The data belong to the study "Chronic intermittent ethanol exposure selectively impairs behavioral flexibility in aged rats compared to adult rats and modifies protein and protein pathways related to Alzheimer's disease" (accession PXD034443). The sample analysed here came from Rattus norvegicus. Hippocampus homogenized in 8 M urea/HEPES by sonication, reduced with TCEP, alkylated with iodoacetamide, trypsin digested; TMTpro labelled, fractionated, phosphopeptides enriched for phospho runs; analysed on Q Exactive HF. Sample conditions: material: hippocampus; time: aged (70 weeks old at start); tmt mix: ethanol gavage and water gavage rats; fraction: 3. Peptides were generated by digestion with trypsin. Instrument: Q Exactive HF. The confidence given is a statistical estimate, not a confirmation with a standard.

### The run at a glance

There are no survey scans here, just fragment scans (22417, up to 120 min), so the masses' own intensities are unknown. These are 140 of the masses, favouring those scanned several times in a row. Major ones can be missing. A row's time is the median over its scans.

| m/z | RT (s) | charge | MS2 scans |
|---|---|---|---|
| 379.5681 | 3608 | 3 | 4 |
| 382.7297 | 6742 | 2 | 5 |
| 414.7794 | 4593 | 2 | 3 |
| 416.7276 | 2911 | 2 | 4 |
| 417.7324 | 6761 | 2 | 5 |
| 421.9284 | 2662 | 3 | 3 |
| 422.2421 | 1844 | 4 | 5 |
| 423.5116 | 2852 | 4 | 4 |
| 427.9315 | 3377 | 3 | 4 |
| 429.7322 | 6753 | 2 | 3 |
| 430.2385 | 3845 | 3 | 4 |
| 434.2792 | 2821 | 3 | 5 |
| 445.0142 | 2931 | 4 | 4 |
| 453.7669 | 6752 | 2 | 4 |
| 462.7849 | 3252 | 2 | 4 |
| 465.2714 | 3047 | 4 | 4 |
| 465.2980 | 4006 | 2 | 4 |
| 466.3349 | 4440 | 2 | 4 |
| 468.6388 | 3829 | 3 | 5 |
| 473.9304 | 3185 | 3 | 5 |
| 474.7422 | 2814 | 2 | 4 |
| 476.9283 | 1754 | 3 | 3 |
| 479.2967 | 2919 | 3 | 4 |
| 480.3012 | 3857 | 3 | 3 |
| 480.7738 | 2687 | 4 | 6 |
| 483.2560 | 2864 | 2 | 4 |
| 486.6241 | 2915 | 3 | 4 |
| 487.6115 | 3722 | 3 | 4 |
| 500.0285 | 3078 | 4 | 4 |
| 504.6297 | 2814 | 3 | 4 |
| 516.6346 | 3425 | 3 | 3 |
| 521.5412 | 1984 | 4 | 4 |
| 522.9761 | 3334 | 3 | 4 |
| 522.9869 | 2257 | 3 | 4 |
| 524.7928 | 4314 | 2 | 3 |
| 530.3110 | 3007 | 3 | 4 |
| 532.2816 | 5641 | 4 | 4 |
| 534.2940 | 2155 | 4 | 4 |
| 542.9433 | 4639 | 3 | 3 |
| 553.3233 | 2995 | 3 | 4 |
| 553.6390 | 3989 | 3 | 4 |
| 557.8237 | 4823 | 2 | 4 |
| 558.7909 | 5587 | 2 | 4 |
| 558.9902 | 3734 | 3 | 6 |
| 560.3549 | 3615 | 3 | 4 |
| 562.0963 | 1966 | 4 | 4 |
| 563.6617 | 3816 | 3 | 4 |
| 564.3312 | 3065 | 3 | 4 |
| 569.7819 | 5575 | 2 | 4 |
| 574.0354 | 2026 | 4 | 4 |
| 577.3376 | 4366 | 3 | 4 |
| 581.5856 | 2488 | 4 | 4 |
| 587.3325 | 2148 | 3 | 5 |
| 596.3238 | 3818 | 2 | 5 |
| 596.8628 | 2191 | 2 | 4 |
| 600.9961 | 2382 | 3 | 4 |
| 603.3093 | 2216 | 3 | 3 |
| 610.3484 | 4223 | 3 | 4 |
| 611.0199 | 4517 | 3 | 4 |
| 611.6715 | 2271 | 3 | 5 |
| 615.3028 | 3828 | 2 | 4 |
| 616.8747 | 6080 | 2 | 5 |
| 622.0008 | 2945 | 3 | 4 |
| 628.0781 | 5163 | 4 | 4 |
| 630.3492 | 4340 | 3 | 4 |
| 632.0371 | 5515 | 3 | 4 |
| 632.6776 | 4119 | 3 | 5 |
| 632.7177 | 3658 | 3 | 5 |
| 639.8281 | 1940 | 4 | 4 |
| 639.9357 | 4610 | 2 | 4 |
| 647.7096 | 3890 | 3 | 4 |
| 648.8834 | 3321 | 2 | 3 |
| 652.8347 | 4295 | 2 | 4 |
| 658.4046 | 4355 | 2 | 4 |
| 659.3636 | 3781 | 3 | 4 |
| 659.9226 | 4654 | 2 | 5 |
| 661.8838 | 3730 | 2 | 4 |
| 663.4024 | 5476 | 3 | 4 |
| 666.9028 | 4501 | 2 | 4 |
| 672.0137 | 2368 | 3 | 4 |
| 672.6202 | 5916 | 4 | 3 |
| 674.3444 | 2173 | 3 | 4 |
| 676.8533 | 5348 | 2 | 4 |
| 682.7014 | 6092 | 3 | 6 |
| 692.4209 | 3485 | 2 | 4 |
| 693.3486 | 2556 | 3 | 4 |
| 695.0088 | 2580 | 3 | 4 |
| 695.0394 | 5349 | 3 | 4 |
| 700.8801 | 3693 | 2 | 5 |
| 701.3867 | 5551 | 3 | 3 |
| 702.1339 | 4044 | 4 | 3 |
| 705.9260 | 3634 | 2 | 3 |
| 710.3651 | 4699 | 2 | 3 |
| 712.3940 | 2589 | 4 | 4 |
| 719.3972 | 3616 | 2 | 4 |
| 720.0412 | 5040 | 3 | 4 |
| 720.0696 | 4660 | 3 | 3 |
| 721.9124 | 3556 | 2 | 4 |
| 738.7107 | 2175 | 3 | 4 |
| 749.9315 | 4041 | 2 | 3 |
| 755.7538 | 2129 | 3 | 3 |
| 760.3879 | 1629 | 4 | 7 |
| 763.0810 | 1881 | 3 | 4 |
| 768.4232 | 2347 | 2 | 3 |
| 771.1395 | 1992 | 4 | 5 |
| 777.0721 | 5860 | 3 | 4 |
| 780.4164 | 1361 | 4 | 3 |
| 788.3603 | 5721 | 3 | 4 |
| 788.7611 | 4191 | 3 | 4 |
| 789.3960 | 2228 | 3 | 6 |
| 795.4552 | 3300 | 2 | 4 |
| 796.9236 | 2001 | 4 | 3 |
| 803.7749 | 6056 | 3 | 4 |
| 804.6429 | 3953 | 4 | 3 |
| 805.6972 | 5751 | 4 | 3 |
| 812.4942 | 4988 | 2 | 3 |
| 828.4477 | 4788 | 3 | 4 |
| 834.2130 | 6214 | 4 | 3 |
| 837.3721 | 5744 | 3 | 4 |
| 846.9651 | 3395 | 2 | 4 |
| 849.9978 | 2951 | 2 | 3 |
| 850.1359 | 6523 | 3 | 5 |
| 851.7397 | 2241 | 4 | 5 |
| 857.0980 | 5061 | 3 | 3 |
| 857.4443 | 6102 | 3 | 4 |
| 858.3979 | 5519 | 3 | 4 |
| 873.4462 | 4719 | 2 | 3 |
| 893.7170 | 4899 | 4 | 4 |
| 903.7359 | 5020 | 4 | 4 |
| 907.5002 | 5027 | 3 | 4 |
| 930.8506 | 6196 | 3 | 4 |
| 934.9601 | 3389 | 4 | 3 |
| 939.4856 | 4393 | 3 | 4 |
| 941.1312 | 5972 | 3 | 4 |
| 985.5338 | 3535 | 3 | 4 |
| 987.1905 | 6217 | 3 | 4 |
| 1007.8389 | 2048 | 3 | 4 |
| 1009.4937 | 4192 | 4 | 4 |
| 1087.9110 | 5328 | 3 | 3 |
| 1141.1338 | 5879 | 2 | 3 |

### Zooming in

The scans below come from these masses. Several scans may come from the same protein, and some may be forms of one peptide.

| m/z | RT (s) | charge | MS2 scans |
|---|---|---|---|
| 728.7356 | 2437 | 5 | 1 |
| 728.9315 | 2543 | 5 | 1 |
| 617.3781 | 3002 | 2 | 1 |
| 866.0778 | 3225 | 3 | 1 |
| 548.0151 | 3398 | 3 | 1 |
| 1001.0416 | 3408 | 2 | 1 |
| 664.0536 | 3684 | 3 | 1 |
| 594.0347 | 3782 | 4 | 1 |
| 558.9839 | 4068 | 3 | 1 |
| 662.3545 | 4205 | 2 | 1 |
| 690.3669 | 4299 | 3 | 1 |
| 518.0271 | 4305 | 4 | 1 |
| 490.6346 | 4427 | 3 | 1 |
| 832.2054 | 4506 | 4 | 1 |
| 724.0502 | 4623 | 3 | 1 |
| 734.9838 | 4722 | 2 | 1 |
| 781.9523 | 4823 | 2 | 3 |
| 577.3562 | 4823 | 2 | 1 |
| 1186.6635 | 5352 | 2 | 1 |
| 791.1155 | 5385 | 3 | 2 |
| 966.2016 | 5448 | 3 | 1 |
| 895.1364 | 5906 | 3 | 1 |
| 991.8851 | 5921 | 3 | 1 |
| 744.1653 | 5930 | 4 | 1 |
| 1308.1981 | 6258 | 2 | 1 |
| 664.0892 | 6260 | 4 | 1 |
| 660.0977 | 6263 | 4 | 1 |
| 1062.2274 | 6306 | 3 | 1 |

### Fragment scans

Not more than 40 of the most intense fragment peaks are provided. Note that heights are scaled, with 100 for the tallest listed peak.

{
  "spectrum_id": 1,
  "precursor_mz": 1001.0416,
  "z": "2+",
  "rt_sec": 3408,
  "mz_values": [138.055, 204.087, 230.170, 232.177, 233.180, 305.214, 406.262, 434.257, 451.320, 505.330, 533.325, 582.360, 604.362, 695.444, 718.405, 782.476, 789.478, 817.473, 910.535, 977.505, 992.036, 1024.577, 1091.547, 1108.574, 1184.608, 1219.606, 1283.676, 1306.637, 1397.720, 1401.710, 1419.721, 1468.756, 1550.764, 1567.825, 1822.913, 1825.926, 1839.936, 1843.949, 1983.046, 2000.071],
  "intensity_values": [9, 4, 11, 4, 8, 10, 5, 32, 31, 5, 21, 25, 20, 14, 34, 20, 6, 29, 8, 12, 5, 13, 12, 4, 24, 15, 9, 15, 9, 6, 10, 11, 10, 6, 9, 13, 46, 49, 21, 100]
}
Identified fragments: whole tag 305.21 | a1 406.26 | b1 434.26 | y1 451.32 | a2 505.33 | b2 533.33 | y2 582.36 | b3 604.36 | y3 695.44 | b4 718.41 | y4 782.48 | a5 789.48 | b5 817.47 | y5 910.54 | b6 977.51 | parent-H2O++ 992.04 | y6 1024.58 | b7 1091.55 | y7 1184.61 | b8 1219.61 | y8 1283.68 | b9 1306.64 | y9 1397.72 | b10-H2O 1401.71 | b10 1419.72 | y10 1468.76 | b11 1550.76 | y11 1567.83
Peptide: (+304.21)-EVANVC(+57.02)NQSLMK(+304.21)
Estimated probability: 99%
Competing matches: none
Source protein: Protein VAC14 homolog (Vac14, Q80W92)

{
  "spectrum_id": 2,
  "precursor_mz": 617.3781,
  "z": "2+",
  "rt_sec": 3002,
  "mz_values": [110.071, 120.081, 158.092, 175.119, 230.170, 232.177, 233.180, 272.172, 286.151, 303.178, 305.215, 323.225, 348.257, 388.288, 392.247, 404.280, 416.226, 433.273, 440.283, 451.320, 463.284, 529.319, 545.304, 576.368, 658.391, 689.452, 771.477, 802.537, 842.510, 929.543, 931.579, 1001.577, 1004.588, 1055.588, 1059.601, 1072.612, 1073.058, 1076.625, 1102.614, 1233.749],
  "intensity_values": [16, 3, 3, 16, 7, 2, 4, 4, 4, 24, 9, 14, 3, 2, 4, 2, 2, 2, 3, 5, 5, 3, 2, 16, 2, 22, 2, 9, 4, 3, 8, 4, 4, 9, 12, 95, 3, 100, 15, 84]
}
Identified fragments: y1-NH3 158.09 | y1 175.12 | y2-NH3 286.15 | y2 303.18 | whole tag 305.22 | b1 392.25 | b2 463.28 | y4 545.30 | b3 576.37 | y5 658.39 | b4 689.45 | y6 771.48 | b5 802.54 | y7 842.51 | b6 931.58 | parent 1233.75
Peptide: (+304.21)-SALIIEQR
Estimated probability: 99%
Competing matches: none
Source protein: Protein Shroom2 (Shroom2, Q7TP36)

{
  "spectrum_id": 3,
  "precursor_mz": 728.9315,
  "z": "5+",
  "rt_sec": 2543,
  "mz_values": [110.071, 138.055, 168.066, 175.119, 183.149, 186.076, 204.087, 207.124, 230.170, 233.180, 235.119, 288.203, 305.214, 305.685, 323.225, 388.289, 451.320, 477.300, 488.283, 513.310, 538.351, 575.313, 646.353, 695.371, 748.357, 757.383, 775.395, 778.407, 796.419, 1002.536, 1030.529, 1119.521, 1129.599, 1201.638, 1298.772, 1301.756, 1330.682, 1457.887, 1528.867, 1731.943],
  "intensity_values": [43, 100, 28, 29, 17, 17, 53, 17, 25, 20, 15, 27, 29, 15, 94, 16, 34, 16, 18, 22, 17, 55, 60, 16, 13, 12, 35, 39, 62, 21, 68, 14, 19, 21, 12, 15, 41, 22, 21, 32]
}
Identified fragments: imm. H 110.07 | y1 175.12 | internal-PH-CO 207.12 | internal-PH 235.12 | y2 288.20 | whole tag 305.21 | b2 477.30 | y4 488.28 | y5 575.31 | y6 646.35 | b4 695.37 | y7-H2O 757.38 | y7 775.40 | b5-H2O 778.41 | b5 796.42 | a7 1002.54 | b7 1030.53 | b8 1129.60
Peptide: (+304.21)-TAMSTPHVAEPAENEHDEQDEN(+0.98)GAEASAELR
Estimated probability: 35%
Competing matches: (+304.21)-TAMSTPHVAEPAEN(+0.98)EHDEQDENGAEASAELR, 25%; anything else, 40%
Source protein: Moesin (Msn, O35763), if the peptide is right

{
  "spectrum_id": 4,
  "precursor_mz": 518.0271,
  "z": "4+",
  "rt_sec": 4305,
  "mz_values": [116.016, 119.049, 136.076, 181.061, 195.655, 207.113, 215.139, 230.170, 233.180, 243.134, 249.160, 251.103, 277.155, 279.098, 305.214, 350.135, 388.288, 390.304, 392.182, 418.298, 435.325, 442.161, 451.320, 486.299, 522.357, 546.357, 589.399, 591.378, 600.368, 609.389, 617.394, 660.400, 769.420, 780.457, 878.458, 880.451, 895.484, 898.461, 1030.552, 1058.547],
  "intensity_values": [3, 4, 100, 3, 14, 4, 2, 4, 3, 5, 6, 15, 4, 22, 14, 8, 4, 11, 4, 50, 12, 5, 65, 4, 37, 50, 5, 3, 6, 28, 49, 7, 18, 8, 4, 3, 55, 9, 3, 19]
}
Identified fragments: imm. Y 136.08 | internal-LE-CO 215.14 | internal-LE 243.13 | internal-YL-CO 249.16 | internal-YD-CO 251.10 | internal-YL 277.16 | internal-YD 279.10 | whole tag 305.21 | internal-AYD 350.14 | a1 390.30 | internal-DYL 392.18 | b1 418.30 | internal-YDY 442.16 | y1 451.32 | y2 522.36 | b2 546.36 | a3 589.40 | y3-H2O 591.38 | b3-NH3 600.37 | y3 609.39 | b3 617.39 | y4 769.42 | b4 780.46 | b5-NH3 878.46 | y5-H2O 880.45 | b5 895.48 | y5 898.46 | a6 1030.55 | b6 1058.55
Peptide: (+304.21)-IQAYDYLEC(+57.02)SAK(+304.21)
Estimated probability: 99%
Competing matches: none
Source protein: Rho-related GTP-binding protein RhoB (Rhob, P62747)

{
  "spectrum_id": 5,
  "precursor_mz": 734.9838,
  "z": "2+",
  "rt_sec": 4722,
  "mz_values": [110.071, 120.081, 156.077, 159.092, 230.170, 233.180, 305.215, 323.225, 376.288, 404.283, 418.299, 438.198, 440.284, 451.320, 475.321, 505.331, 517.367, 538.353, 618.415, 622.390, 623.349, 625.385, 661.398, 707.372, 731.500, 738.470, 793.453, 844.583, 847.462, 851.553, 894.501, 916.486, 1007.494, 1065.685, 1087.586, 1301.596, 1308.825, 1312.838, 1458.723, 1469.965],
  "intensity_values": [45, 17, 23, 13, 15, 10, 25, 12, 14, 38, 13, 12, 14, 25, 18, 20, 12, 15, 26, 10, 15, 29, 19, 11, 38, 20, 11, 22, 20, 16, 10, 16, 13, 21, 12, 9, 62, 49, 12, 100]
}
Identified fragments: whole tag 305.22 | a1 376.29 | b1 404.28 | y1 451.32 | b2 505.33 | y2 538.35 | b3 618.42 | y3 625.39 | b4 731.50 | y4 738.47 | b5 844.58 | y5 851.55 | y7 1065.69
Peptide: (+304.21)-VTLLLSSK(+304.21)
Estimated probability: 99%
Competing matches: none
Source protein: RNA-binding protein 12 (Rbm12, A0A9K3Y8G9)

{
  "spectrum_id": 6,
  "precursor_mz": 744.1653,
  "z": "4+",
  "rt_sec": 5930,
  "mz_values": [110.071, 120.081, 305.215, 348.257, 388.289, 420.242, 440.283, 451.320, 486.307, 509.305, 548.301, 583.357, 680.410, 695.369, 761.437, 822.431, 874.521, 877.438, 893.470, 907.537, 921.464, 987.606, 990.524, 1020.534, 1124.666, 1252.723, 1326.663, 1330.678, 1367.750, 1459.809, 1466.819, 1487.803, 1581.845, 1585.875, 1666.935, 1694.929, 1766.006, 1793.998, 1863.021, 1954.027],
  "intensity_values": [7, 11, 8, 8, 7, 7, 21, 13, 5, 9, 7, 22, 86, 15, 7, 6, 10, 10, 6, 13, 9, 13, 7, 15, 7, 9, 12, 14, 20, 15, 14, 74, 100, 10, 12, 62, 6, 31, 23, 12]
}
Identified fragments: imm. H 110.07 | whole tag 305.22 | y4 486.31 | y5 583.36 | y6 680.41 | b4 761.44 | b5 874.52 | y8 907.54 | b6 987.61 | b7 1124.67 | b8 1252.72 | b9 1367.75 | b10 1466.82 | b11 1581.85 | a12 1666.94 | b12 1694.93 | a13 1766.01 | b13 1794.00 | b14 1954.03
Peptide: (+304.21)-IDEVLLHQDVDLVC(+57.02)INLPPPLTR
Estimated probability: 99%
Competing matches: none
Source protein: Gfo/Idh/MocA-like oxidoreductase domain containing 1 (Gfod1, A0ABK0L8X2)

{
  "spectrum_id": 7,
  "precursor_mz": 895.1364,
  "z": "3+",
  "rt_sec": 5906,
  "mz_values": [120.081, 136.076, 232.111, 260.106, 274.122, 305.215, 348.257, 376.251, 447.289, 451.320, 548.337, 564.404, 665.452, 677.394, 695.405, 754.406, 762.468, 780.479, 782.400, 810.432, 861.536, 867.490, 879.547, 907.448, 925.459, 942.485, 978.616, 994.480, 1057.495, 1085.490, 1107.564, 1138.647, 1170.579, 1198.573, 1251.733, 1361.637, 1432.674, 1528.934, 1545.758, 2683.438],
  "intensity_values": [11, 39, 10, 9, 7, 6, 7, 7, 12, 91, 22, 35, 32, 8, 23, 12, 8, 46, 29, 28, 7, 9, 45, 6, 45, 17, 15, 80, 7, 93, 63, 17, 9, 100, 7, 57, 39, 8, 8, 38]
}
Identified fragments: imm. F 120.08 | imm. Y 136.08 | internal-C(+57.02)V-CO 232.11 | internal-C(+57.02)V 260.11 | internal-C(+57.02)L 274.12 | whole tag 305.22 | a1 348.26 | b1 376.25 | b2 447.29 | y1 451.32 | b3 548.34 | y2 564.40 | y3 665.45 | b4-H2O 677.39 | b4 695.41 | y4-H2O 762.47 | y4 780.48 | b5 810.43 | y5-H2O 861.54 | y5 879.55 | b6-H2O 907.45 | b6 925.46 | y6 978.62 | a7 1057.50 | b7 1085.49 | y7 1138.65 | a8 1170.58 | b8 1198.57 | y8 1251.73 | b9 1361.64 | b10 1432.67 | b11 1545.76
Peptide: (+304.21)-AATFDDC(+57.02)LYALC(+57.02)VVDTIK(+304.21)
Estimated probability: 99%
Competing matches: none
Source protein: Gfo/Idh/MocA-like oxidoreductase domain containing 1 (Gfod1, A0ABK0L8X2)

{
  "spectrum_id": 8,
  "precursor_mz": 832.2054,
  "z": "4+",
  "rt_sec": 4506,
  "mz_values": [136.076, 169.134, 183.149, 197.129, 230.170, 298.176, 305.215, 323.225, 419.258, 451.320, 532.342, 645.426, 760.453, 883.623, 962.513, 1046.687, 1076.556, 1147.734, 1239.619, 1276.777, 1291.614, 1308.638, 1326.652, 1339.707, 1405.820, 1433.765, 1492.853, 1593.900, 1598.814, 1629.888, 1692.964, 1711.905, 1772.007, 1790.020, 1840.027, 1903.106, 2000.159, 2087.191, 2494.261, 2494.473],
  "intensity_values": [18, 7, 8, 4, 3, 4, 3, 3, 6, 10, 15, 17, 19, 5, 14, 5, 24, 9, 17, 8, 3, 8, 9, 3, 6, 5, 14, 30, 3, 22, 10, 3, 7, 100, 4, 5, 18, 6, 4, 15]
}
Identified fragments: imm. Y 136.08 | internal-PV-CO 169.13 | internal-PV 197.13 | internal-SPI 298.18 | whole tag 305.22 | b1 419.26 | y1 451.32 | b2 532.34 | b3 645.43 | b4 760.45 | y2 883.62 | b6 962.51 | y3 1046.69 | b7 1076.56 | y4 1147.73 | b8 1239.62 | y5 1276.78 | b9-H2O 1308.64 | b9 1326.65 | y6 1405.82 | y7 1492.85 | y8 1593.90 | y9 1692.96 | y10-H2O 1772.01 | y10 1790.02 | y11 1903.11 | y12 2000.16 | y13 2087.19
Peptide: (+304.21)-NILDSDNYSPIPVTSEETYK(+304.21)K(+304.21)
Estimated probability: 99%
Competing matches: none
Source protein: Exocyst complex component (Exoc6b, A0ABK0M2U2)

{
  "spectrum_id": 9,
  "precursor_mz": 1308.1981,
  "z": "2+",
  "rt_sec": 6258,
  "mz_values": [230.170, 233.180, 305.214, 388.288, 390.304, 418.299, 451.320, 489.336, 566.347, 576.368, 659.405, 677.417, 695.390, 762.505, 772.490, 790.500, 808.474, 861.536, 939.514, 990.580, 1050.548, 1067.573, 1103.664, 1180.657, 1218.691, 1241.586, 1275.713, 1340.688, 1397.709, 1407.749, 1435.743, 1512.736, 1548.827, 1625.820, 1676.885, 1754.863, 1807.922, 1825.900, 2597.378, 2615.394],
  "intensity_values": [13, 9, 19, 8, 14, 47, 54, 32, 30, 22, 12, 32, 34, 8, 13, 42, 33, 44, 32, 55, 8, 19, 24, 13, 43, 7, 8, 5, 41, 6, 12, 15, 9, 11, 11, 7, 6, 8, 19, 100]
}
Identified fragments: whole tag 305.21 | a1 390.30 | b1 418.30 | y1 451.32 | b2 489.34 | y2 566.35 | b3 576.37 | b4-H2O 659.41 | b4 677.42 | y3 695.39 | a5 762.51 | b5-H2O 772.49 | b5 790.50 | y4 808.47 | b6 861.54 | y5 939.51 | b7 990.58 | y6-NH3 1050.55 | y6 1067.57 | b8 1103.66 | y7 1180.66 | b9 1218.69 | b10 1275.71 | y8 1340.69 | y9 1397.71 | a11 1407.75 | b11 1435.74 | y10 1512.74 | b12 1548.83 | y11 1625.82 | b13 1676.89 | y12 1754.86 | b14 1807.92 | y13 1825.90 | parent 2615.39
Peptide: (+304.21)-LASTLAELDGC(+57.02)LQMLEDK(+304.21)
Estimated probability: 99%
Competing matches: none
Source protein: glutathione transferase (Gstt3, A0A8I6GKZ0)

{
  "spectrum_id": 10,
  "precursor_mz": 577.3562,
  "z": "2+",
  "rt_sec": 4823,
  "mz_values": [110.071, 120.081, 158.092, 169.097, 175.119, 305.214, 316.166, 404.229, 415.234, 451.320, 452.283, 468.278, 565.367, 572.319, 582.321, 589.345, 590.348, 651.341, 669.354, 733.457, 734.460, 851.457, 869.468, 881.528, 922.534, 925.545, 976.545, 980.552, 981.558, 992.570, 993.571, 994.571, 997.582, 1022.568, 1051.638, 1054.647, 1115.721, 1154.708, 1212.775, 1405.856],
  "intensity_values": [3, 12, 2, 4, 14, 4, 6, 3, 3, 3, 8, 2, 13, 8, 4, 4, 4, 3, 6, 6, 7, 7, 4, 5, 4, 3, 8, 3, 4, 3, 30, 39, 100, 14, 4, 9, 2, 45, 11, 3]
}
Identified fragments: imm. F 120.08 | y1-NH3 158.09 | y1 175.12 | whole tag 305.21 | y3-NH3 404.23 | b1 452.28 | b2 565.37 | y5-NH3 572.32 | y5 589.35 | b4 733.46
Peptide: (+304.21)-FLPAFVR
Estimated probability: 99%
Competing matches: none
Source protein: Gfo/Idh/MocA-like oxidoreductase domain containing 1 (Gfod1, A0ABK0L8X2)

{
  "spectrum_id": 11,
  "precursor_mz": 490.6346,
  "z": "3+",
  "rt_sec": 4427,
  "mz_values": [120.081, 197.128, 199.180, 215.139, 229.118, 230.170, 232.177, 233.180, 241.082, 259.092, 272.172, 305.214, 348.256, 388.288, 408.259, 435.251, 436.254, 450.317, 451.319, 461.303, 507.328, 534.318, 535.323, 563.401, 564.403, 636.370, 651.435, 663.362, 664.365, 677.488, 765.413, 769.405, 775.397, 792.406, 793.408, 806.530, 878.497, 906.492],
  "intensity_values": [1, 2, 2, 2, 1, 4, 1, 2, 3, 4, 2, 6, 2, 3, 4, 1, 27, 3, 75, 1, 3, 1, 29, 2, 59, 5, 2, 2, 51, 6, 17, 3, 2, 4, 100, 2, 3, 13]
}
Identified fragments: internal-VE 229.12 | internal-EE-H2O 241.08 | internal-EE 259.09 | whole tag 305.21 | a1 408.26 | b1 436.25 | y1 451.32 | a2 507.33 | b2 535.32 | y2 564.40 | a3 636.37 | b3 664.37 | y3 677.49 | a4 765.41 | b4-H2O 775.40 | b4 793.41 | y4 806.53 | a5 878.50 | b5 906.49
Peptide: (+304.21)-MVEEILK(+304.21)
Estimated probability: 99%
Competing matches: none
Source protein: Fibrinogen gamma chain (Fgg, P02680)

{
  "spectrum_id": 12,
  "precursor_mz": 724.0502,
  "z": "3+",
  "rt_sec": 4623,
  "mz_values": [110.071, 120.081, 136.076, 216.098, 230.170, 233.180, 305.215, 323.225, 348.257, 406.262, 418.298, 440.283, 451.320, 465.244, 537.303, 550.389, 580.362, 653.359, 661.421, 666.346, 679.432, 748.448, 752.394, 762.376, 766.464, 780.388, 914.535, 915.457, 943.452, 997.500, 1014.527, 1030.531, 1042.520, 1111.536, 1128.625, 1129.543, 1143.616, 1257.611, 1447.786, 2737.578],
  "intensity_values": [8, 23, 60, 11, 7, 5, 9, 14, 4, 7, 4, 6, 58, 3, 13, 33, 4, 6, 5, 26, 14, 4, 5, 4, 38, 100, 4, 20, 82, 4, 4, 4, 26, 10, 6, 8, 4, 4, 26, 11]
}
Identified fragments: imm. F 120.08 | imm. Y 136.08 | internal-SQ 216.10 | whole tag 305.22 | b1 406.26 | y1 451.32 | b2 537.30 | y2 550.39 | y3-H2O 661.42 | b3 666.35 | y3 679.43 | y4-H2O 748.45 | a4 752.39 | b4-H2O 762.38 | y4 766.46 | b4 780.39 | a5 915.46 | b5 943.45 | a6 1014.53 | b6 1042.52 | b7-H2O 1111.54 | y7 1128.63 | b7 1129.54 | b8 1257.61
Peptide: (+304.21)-TMENYVSQFSEVK(+304.21)
Estimated probability: 99%
Competing matches: none
Source protein: Bridging integrator 2 (Bin2, Q68FR2)

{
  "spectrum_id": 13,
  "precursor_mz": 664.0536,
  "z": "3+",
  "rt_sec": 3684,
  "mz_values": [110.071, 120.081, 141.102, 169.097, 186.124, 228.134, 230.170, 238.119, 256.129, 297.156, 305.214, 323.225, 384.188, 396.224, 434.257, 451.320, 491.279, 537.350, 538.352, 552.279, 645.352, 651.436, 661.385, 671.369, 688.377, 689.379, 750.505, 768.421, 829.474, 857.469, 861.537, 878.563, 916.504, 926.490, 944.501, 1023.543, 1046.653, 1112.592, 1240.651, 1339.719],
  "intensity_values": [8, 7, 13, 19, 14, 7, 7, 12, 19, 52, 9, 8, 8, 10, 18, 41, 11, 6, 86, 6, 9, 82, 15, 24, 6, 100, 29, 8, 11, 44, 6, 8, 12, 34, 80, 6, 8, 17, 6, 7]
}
Identified fragments: internal-PA-CO 141.10 | internal-PA 169.10 | internal-QV 228.13 | internal-GPT-H2O 238.12 | internal-GPT 256.13 | internal-PAQ 297.16 | whole tag 305.21 | internal-SPAQ 384.19 | internal-PAQV 396.22 | b1 434.26 | y1 451.32 | b2 491.28 | y2 538.35 | internal-PASPAQ 552.28 | y3 651.44 | a4 661.39 | b4-H2O 671.37 | b4 689.38 | y4 750.51 | b5-H2O 768.42 | a6 829.47 | b6 857.47 | y5-NH3 861.54 | y5 878.56 | a7 916.50 | b7-H2O 926.49 | b7 944.50 | b8-H2O 1023.54 | y7 1046.65 | b9 1112.59 | b10 1240.65 | b11 1339.72
Peptide: (+304.21)-EGPTPASPAQVLSK(+304.21)
Estimated probability: 99%
Competing matches: none
Source protein: Triokinase/FMN cyclase (Tkfc, Q4KLZ6)

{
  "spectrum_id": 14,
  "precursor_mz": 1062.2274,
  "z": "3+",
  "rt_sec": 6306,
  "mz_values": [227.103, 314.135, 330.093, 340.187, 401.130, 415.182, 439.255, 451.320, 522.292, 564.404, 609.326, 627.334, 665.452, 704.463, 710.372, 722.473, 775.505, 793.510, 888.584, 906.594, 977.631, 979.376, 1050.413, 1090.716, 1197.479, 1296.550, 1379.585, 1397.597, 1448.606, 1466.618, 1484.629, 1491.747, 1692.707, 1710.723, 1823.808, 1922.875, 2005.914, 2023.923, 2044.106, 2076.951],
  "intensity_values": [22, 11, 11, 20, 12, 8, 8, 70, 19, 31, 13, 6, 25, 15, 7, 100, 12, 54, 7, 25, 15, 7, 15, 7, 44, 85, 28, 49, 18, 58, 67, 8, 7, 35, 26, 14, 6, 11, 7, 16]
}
Identified fragments: no assignments
Peptide: not identified

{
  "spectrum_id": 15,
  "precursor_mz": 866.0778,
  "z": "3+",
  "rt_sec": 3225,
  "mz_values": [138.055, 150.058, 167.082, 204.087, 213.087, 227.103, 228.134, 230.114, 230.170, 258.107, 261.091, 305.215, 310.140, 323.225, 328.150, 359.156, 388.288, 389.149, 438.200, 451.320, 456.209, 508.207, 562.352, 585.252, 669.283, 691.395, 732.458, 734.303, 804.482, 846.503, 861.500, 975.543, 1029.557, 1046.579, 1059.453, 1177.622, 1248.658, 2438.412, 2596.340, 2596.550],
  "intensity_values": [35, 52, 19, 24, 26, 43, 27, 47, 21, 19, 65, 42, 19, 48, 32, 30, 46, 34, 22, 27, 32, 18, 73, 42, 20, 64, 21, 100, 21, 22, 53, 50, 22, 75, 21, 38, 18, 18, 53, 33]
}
Identified fragments: y1 150.06 | b2 228.13 | y2-H2O 261.09 | whole tag 305.22 | internal-PET-H2O 310.14 | internal-PET 328.15 | internal-ETQ 359.16 | y3-H2O 389.15 | internal-PETQ 456.21 | y4 508.21 | internal-PETQE 585.25 | b7-NH3 669.28 | internal-EK(+304.21)E 691.40 | internal-GIEK(+304.21) 732.46 | y6 734.30 | internal-IEK(+304.21)E 804.48 | b11 1059.45
Peptide: LNEGNSAMANGIEK(+304.21)EPETQEM
Estimated probability: 90%
Competing matches: none
Source protein: Septin-9 (Septin9, Q9QZR6)

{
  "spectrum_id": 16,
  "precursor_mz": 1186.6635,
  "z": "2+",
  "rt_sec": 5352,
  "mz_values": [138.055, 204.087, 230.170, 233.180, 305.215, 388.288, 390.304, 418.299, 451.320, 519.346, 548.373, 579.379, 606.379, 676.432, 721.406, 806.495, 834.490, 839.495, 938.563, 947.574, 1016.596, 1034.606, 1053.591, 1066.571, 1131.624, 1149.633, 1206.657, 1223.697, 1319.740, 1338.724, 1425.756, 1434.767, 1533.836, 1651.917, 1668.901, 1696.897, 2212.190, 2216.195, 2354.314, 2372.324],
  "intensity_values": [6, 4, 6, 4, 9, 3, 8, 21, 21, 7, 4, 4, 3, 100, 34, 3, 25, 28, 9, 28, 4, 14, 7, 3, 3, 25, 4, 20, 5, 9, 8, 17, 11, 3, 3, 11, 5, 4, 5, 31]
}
Identified fragments: whole tag 305.22 | a1 390.30 | b1 418.30 | y1 451.32 | b2 519.35 | y2 579.38 | b3 606.38 | y3 676.43 | b4 721.41 | a5 806.50 | b5 834.49 | y4 839.50 | y5 938.56 | b6 947.57 | b7-H2O 1016.60 | b7 1034.61 | y6 1053.59 | b8-H2O 1131.62 | b8 1149.63 | b9 1206.66 | y8 1223.70 | b10 1319.74 | y9 1338.72 | y10 1425.76 | b11 1434.77 | b12 1533.84 | y12 1651.92 | a13 1668.90 | b13 1696.90 | parent 2372.32
Peptide: (+304.21)-ITSDLLSN(+0.98)GIDVYPQK(+304.21)
Estimated probability: 99%
Competing matches: none
Source protein: Septin-9 (Septin9, Q9QZR6)

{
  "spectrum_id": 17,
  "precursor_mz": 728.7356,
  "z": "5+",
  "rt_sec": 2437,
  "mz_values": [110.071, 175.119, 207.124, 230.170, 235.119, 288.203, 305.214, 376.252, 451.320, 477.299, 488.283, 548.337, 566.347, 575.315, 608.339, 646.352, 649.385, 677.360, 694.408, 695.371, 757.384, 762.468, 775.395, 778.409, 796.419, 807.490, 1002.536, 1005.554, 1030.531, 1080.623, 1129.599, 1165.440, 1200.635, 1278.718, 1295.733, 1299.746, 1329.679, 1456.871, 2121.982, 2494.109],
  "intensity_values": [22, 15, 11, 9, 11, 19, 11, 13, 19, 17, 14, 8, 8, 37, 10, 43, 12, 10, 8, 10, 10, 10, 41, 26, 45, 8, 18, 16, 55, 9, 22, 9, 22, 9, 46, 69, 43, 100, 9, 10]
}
Identified fragments: imm. H 110.07 | y1 175.12 | internal-PH-CO 207.12 | internal-PH 235.12 | y2 288.20 | whole tag 305.21 | b2 477.30 | y4 488.28 | y5 575.32 | b3 608.34 | y6 646.35 | b4-H2O 677.36 | b4 695.37 | y7-H2O 757.38 | y7 775.40 | b5-H2O 778.41 | b5 796.42 | a7 1002.54 | b7 1030.53 | b8 1129.60 | b9 1200.64 | b10 1329.68 | b17 2121.98 | b20 2494.11
Peptide: (+304.21)-TAMSTPHVAEPAENEHDEQDENGAEASAELR
Estimated probability: 95%
Competing matches: none
Source protein: Moesin (Msn, O35763)

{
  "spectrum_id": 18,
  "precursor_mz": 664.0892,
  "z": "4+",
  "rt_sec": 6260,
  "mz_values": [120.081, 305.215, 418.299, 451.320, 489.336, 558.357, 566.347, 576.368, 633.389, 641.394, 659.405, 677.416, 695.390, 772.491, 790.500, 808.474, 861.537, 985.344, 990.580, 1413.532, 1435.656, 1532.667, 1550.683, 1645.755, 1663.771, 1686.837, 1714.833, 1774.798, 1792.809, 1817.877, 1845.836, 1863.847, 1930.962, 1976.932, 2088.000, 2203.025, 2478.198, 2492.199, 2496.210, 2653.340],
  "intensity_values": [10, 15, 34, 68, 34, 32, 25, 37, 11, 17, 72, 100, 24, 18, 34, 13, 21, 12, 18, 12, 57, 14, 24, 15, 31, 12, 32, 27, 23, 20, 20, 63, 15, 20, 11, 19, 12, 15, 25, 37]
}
Relative to scan 9, the neutral mass is about 37.95 Da heavier. The peaks in common include that scan's b4, b5, b6, b7, y1, y2, y3 and y4. Moved by the same mass: that scan's b13 to 1714.83, y10 to 1550.68, y11 to 1663.77, y12 to 1792.81, y13 to 1863.85.
Identified fragments: whole tag 305.22 | b1 418.30 | y1 451.32 | b2 489.34 | b3-H2O 558.36 | y2 566.35 | b3 576.37 | b4-H2O 659.41 | b4 677.42 | y3 695.39 | b5-H2O 772.49 | b5 790.50 | y4 808.47 | b6 861.54 | b7 990.58 | y10-H2O 1532.67 | y10 1550.68 | y11-H2O 1645.76 | y11 1663.77 | a13 1686.84 | b13 1714.83 | y12-H2O 1774.80 | y12 1792.81 | y13 1863.85 | y14 1976.93 | b16 2088.00 | b17 2203.03 | parent 2653.34
Peptide: (+304.21)-LASTLAELDGC(+57.02)LQMLEDK(+304.21) with a calcium ion in place of two protons (+37.947 Da) (unlocalised)
Estimated probability: 90%
Competing matches: none
Source protein: glutathione transferase (Gstt3, A0A8I6GKZ0)

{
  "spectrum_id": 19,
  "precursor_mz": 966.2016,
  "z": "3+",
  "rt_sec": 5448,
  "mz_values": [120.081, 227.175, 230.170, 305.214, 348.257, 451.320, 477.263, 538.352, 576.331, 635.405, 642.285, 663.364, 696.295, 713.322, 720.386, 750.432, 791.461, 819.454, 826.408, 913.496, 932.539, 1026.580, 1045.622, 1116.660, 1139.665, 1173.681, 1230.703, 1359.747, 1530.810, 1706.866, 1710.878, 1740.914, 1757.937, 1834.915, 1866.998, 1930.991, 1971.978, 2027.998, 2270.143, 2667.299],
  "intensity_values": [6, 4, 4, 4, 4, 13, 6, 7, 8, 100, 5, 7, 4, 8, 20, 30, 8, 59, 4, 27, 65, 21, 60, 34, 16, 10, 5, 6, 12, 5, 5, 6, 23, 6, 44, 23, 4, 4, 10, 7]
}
Identified fragments: internal-LI 227.18 | whole tag 305.21 | y1 451.32 | b2 477.26 | y2 538.35 | b3 576.33 | y3 635.41 | b4 663.36 | b5 720.39 | y4 750.43 | a6 791.46 | b6 819.45 | y5 913.50 | b7 932.54 | y6 1026.58 | b8 1045.62 | b9 1116.66 | y7 1139.67 | b10 1173.68 | b11 1230.70 | b12 1359.75 | b14 1530.81 | b16-NH3 1740.91 | b16 1757.94
Peptide: (+304.21)-GDVSGVLIAGGENGNIILYDPSK(+304.21)
Estimated probability: 99%
Competing matches: none
Source protein: Protein transport protein Sec31A (Sec31a, Q9Z2Q1)

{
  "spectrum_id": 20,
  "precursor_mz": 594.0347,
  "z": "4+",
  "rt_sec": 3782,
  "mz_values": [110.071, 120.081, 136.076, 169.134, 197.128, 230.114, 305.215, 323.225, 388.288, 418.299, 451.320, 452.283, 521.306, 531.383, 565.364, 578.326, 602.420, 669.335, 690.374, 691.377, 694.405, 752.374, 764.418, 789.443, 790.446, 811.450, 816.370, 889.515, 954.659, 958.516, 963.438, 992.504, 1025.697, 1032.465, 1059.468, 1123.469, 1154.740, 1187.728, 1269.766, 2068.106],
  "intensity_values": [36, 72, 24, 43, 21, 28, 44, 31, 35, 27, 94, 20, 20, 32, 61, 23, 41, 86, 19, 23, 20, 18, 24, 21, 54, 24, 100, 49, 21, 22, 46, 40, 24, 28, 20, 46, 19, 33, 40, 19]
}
Identified fragments: imm. F 120.08 | whole tag 305.22 | y1 451.32 | b1 452.28 | y2 565.36 | b3 669.34 | y3 694.41 | b4-CH4SO 752.37 | y4-NH3 764.42 | b4 816.37 | b5 963.44 | b6-CH4SO 1059.47 | b6 1123.47
Peptide: (+304.21)-FC(+57.02)GM(+15.99)FC(+57.02)PVEGSSENK(+304.21)
Estimated probability: 99%
Competing matches: none
Source protein: Dihydropyrimidinase-related protein 2 (Dpysl2, A0A8I6ANE0)

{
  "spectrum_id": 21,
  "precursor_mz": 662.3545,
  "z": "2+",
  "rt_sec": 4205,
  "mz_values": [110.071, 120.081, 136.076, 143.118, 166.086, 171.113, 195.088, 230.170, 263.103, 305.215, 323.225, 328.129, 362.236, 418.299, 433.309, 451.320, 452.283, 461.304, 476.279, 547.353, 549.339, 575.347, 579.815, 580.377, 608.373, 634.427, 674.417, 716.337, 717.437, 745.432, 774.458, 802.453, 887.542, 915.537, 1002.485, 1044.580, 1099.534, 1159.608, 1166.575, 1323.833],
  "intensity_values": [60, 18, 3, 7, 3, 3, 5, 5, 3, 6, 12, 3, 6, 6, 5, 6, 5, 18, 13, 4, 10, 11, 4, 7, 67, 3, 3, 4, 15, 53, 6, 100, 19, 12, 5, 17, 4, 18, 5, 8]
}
Identified fragments: imm. H 110.07 | imm. F 120.08 | internal-GI-CO 143.12 | y1 166.09 | internal-GI 171.11 | internal-HG 195.09 | y2-NH3 263.10 | whole tag 305.22 | b1 362.24 | a2 433.31 | b2 461.30 | b8++ 579.82 | a3 580.38 | b3 608.37 | y6 716.34 | a4 717.44 | b4 745.43 | a5 774.46 | b5 802.45 | a6 887.54 | b6 915.54 | b7 1044.58
Peptide: (+304.21)-GVFHGIENF
Estimated probability: 99%
Competing matches: none
Source protein: Glutamate dehydrogenase 1, mitochondrial (Glud1, P10860)

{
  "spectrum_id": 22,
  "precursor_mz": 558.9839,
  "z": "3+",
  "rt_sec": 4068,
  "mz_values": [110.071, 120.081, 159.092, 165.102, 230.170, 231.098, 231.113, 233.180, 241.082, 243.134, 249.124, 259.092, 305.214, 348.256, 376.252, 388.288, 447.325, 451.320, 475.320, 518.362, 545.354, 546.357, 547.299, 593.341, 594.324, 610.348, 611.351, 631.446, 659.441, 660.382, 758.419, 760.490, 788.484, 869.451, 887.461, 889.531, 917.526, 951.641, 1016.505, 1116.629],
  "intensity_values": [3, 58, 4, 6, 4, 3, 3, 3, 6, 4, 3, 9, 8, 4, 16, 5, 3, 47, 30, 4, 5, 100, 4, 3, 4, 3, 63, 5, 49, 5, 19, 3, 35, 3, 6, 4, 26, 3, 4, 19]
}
Identified fragments: imm. F 120.08 | internal-EE-CO 231.10 | internal-EE-H2O 241.08 | internal-IE 243.13 | internal-EE 259.09 | whole tag 305.21 | a1 348.26 | b1 376.25 | a2 447.33 | y1 451.32 | b2 475.32 | a3 518.36 | b3 546.36 | y2-H2O 593.34 | y2-NH3 594.32 | y2 611.35 | a4 631.45 | b4 659.44 | y3 758.42 | a5 760.49 | b5 788.48 | y4-H2O 869.45 | y4 887.46 | a6 889.53 | b6 917.53 | y5 1016.51
Peptide: (+304.21)-AVAIEEFC(+57.02)K(+304.21)
Estimated probability: 99%
Competing matches: none
Source protein: Palmitoyl-protein thioesterase ABHD10, mitochondrial (Abhd10, Q5I0K5)

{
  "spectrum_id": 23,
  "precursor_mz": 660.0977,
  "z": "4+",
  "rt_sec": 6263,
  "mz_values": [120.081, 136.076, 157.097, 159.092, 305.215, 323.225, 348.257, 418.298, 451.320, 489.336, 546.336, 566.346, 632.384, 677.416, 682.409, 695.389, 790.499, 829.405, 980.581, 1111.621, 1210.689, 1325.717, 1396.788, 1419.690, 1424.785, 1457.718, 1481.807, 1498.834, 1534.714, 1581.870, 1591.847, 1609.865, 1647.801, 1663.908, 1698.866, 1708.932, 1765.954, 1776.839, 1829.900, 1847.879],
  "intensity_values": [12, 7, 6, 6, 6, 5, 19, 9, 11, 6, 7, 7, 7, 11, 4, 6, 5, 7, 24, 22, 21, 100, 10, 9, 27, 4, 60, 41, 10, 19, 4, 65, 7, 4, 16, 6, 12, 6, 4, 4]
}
Against scan 9, the neutral mass is about 21.98 Da heavier. Shared peaks include scan 9's b1, b2, b4, b5, y1, y2 and y3. Shifted by that mass: scan 9's b11 to 1457.72, b13 to 1698.87, b14 to 1829.90, y10 to 1534.71, y11 to 1647.80.
Identified fragments: whole tag 305.22 | b1 418.30 | y1 451.32 | b2 489.34 | y2 566.35 | b4 677.42 | y3 695.39 | b5 790.50 | b11 1457.72 | y10 1534.71 | y11 1647.80 | b13 1698.87 | y12 1776.84 | b14 1829.90 | y13 1847.88
Peptide: (+304.21)-LASTLAELDGC(+57.02)LQMLEDK(+304.21) + a sodium ion in place of a proton (+21.982 Da) (site open)
Estimated probability: 90%
Competing matches: none
Source protein: glutathione transferase (Gstt3, A0A8I6GKZ0)

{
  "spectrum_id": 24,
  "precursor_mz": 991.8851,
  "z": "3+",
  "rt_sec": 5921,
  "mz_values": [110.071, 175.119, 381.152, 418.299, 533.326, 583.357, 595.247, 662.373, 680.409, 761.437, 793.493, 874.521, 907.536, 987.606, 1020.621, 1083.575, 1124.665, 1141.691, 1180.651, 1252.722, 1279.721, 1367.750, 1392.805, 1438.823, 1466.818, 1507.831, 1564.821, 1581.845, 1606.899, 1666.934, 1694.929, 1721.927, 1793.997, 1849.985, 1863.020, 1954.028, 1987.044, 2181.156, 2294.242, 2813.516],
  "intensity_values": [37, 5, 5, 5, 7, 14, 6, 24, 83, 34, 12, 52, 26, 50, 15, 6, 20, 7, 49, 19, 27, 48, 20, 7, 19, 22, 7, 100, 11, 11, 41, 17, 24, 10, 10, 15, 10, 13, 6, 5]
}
Same neutral mass as scan 6, in a different charge state and at about the same time. The peaks in common include scan 6's b10, b11, b12, b13, b14, y5, y6 and y8.
Identified fragments: imm. H 110.07 | y1 175.12 | internal-HQD 381.15 | b1 418.30 | b2 533.33 | y5 583.36 | b3 662.37 | y6 680.41 | b4 761.44 | y7 793.49 | b5 874.52 | y8 907.54 | b6 987.61 | y9 1020.62 | b7 1124.67 | y10 1180.65 | b8 1252.72 | y11 1279.72 | b9 1367.75 | y12 1392.81 | a10 1438.82 | b10 1466.82 | y13 1507.83 | b11-NH3 1564.82 | b11 1581.85 | y14 1606.90 | a12 1666.93 | b12 1694.93 | y15 1721.93 | b13 1794.00 | y16 1849.99 | b14 1954.03 | y17 1987.04 | b16 2181.16 | b17 2294.24
Peptide: (+304.21)-IDEVLLHQDVDLVC(+57.02)INLPPPLTR
Estimated probability: 99%
Competing matches: none
Source protein: Gfo/Idh/MocA-like oxidoreductase domain containing 1 (Gfod1, A0ABK0L8X2)

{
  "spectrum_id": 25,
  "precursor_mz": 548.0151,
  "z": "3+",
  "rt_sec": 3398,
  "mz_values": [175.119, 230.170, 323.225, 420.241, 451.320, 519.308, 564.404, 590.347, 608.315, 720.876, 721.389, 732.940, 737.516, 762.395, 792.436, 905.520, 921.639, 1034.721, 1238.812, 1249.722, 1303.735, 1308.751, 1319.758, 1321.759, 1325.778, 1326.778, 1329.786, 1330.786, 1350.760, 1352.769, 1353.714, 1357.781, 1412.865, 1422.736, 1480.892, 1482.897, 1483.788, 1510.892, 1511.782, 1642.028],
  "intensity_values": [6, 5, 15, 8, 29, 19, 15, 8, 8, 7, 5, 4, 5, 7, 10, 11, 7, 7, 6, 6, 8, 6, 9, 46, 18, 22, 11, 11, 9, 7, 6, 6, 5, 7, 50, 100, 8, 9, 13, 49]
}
Identified fragments: y1 175.12 | y6 608.32 | b1 737.52 | y8 792.44 | y9 905.52 | b3 921.64 | b4 1034.72 | b6 1238.81 | parent 1642.03
Peptide: (+304.21)-K(+304.21)IAIFGATGR
Estimated probability: 90%
Competing matches: none
Source protein: Flavin reductase (NADPH) (Blvrb, A0A8I5ZUN1)

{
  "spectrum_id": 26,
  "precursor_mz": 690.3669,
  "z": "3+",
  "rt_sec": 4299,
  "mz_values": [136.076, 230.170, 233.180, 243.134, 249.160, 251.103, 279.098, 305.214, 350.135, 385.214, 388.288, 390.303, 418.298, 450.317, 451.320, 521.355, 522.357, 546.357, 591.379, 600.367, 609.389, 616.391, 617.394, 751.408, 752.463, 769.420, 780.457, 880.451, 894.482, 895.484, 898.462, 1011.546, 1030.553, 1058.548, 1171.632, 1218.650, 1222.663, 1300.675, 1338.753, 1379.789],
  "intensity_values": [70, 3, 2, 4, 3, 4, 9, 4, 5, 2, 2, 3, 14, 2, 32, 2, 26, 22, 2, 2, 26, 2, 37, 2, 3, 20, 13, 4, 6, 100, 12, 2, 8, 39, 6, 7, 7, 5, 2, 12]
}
Same neutral mass as scan 4, in a different charge state and at about the same time. The peaks in common include scan 4's b4, b5, b6, y1, y2, y3, y4 and y5.
Identified fragments: imm. Y 136.08 | internal-LE 243.13 | internal-YD-CO 251.10 | internal-YD 279.10 | whole tag 305.21 | internal-AYD 350.14 | y4++ 385.21 | a1 390.30 | b1 418.30 | y1 451.32 | y2 522.36 | b2 546.36 | y3-H2O 591.38 | b3-NH3 600.37 | y3 609.39 | b3 617.39 | y4-H2O 751.41 | a4 752.46 | y4 769.42 | b4 780.46 | y5-H2O 880.45 | b5 895.48 | y5 898.46 | y6 1011.55 | a6 1030.55 | b6 1058.55 | b7 1171.63 | b8 1300.68
Peptide: (+304.21)-IQAYDYLEC(+57.02)SAK(+304.21)
Estimated probability: 99%
Competing matches: none
Source protein: Rho-related GTP-binding protein RhoB (Rhob, P62747)

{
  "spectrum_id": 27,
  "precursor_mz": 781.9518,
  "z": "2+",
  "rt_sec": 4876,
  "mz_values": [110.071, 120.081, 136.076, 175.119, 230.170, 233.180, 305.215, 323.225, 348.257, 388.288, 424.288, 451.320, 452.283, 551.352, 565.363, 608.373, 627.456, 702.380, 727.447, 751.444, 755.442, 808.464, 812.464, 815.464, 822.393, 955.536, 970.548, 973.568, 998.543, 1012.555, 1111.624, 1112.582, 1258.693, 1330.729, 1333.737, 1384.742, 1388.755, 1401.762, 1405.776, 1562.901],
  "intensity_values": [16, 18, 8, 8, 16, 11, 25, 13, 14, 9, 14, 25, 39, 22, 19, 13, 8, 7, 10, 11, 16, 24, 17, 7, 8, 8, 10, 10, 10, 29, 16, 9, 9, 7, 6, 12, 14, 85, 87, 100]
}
Identified fragments: imm. F 120.08 | whole tag 305.22 | a1 424.29 | y1 451.32 | b1 452.28 | b2 551.35 | y2 565.36 | b3 608.37 | a4 727.45 | y3 751.44 | b4 755.44 | y4 808.46 | b5 812.46 | y5 955.54 | a6 970.55 | b6 998.54 | y6 1012.56 | y7 1111.62 | b7 1112.58 | parent 1562.90
Peptide: (+304.21)-FVGFGWNK(+304.21)
Estimated probability: 99%
Competing matches: none
Source protein: Xylosyl- and glucuronyltransferase LARGE2 (Large2, Q6P7A1)

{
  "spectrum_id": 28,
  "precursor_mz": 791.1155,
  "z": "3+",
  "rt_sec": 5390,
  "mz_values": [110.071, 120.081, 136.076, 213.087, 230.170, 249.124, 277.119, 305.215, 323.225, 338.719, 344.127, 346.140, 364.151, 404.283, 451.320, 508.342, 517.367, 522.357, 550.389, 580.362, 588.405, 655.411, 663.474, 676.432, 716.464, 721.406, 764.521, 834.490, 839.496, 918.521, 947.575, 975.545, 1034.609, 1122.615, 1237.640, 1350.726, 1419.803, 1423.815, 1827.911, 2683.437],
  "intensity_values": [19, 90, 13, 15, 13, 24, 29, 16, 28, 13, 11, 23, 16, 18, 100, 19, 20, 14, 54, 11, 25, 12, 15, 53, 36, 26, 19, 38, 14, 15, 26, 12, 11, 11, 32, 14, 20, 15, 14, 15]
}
Relative to scan 16, this peptide measures about 0.99 Da lighter. Shared peaks include that scan's b4, b5, b6, b7, y1, y3 and y4.
Identified fragments: imm. Y 136.08 | whole tag 305.22 | y3++ 338.72 | y1 451.32 | y3 676.43 | b4 721.41 | b5 834.49 | y4 839.50 | b6 947.58 | b7 1034.61
Peptide: (+304.21)-ITSDLLSNGIDVYPQK(+304.21)
Estimated probability: 90%
Competing matches: none
Source protein: Septin-9 (Septin9, Q9QZR6)

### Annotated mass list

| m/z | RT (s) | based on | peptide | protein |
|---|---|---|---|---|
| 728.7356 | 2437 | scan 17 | (+304.21)-TAMSTPHVAEPAENEHDEQDENGAEASAELR | Msn |
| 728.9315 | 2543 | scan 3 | (+304.21)-TAMSTPHVAEPAENEHDEQDEN(+0.98)GAEASAELR (only a guess) | Msn, if the peptide is right |
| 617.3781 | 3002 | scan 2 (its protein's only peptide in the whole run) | (+304.21)-SALIIEQR | Shroom2 (rests on one peptide) |
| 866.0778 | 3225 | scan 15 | LNEGNSAMANGIEK(+304.21)EPETQEM | Septin9 |
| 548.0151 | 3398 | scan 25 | (+304.21)-K(+304.21)IAIFGATGR | Blvrb |
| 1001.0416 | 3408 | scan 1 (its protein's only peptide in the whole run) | (+304.21)-EVANVC(+57.02)NQSLMK(+304.21) | Vac14 (rests on one peptide) |
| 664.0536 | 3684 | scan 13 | (+304.21)-EGPTPASPAQVLSK(+304.21) | Tkfc |
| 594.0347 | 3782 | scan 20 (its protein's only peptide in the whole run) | (+304.21)-FC(+57.02)GM(+15.99)FC(+57.02)PVEGSSENK(+304.21) | Dpysl2 (rests on one peptide) |
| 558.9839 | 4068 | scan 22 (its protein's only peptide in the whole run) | (+304.21)-AVAIEEFC(+57.02)K(+304.21) | Abhd10 (rests on one peptide) |
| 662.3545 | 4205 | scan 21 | (+304.21)-GVFHGIENF | Glud1 |
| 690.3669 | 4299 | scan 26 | (+304.21)-IQAYDYLEC(+57.02)SAK(+304.21) | Rhob |
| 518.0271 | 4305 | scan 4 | (+304.21)-IQAYDYLEC(+57.02)SAK(+304.21) | Rhob |
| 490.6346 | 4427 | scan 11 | (+304.21)-MVEEILK(+304.21) | Fgg |
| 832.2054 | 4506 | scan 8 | (+304.21)-NILDSDNYSPIPVTSEETYK(+304.21)K(+304.21) | Exoc6b |
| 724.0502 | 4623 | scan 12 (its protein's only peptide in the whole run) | (+304.21)-TMENYVSQFSEVK(+304.21) | Bin2 (rests on one peptide) |
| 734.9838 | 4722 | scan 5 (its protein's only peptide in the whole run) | (+304.21)-VTLLLSSK(+304.21) | Rbm12 (rests on one peptide) |
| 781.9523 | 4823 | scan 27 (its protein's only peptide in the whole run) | (+304.21)-FVGFGWNK(+304.21) | Large2 (rests on one peptide) |
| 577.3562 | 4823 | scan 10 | (+304.21)-FLPAFVR | Gfod1 |
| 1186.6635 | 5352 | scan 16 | (+304.21)-ITSDLLSN(+0.98)GIDVYPQK(+304.21) | Septin9 |
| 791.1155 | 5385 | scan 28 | (+304.21)-ITSDLLSNGIDVYPQK(+304.21) | Septin9 |
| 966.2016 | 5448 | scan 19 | (+304.21)-GDVSGVLIAGGENGNIILYDPSK(+304.21) | Sec31a |
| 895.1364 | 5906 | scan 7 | (+304.21)-AATFDDC(+57.02)LYALC(+57.02)VVDTIK(+304.21) | Gfod1 |
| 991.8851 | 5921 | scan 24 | (+304.21)-IDEVLLHQDVDLVC(+57.02)INLPPPLTR | Gfod1 |
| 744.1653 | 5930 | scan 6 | (+304.21)-IDEVLLHQDVDLVC(+57.02)INLPPPLTR | Gfod1 |
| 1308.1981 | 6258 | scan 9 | (+304.21)-LASTLAELDGC(+57.02)LQMLEDK(+304.21) | Gstt3 |
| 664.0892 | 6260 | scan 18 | (+304.21)-LASTLAELDGC(+57.02)LQMLEDK(+304.21), carrying a calcium ion in place of two protons (+37.947 Da) at an undetermined site | Gstt3 |
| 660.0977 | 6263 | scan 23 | (+304.21)-LASTLAELDGC(+57.02)LQMLEDK(+304.21) with a sodium ion in place of a proton (+21.982 Da); the site is not settled | Gstt3 |
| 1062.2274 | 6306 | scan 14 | not assigned | - |

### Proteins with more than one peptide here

- Scans 6, 7, 10 and 24: 3 peptides of Gfo/Idh/MocA-like oxidoreductase domain containing 1 (Gfod1, A0ABK0L8X2). These scans cover residues 55-77, 124-130 and 334-351 of its 390 residues.
- Scans 15, 16 and 28: 2 peptides of Septin-9 (Septin9, Q9QZR6). These scans cover residues 441-456 and 544-564 of its 564 residues.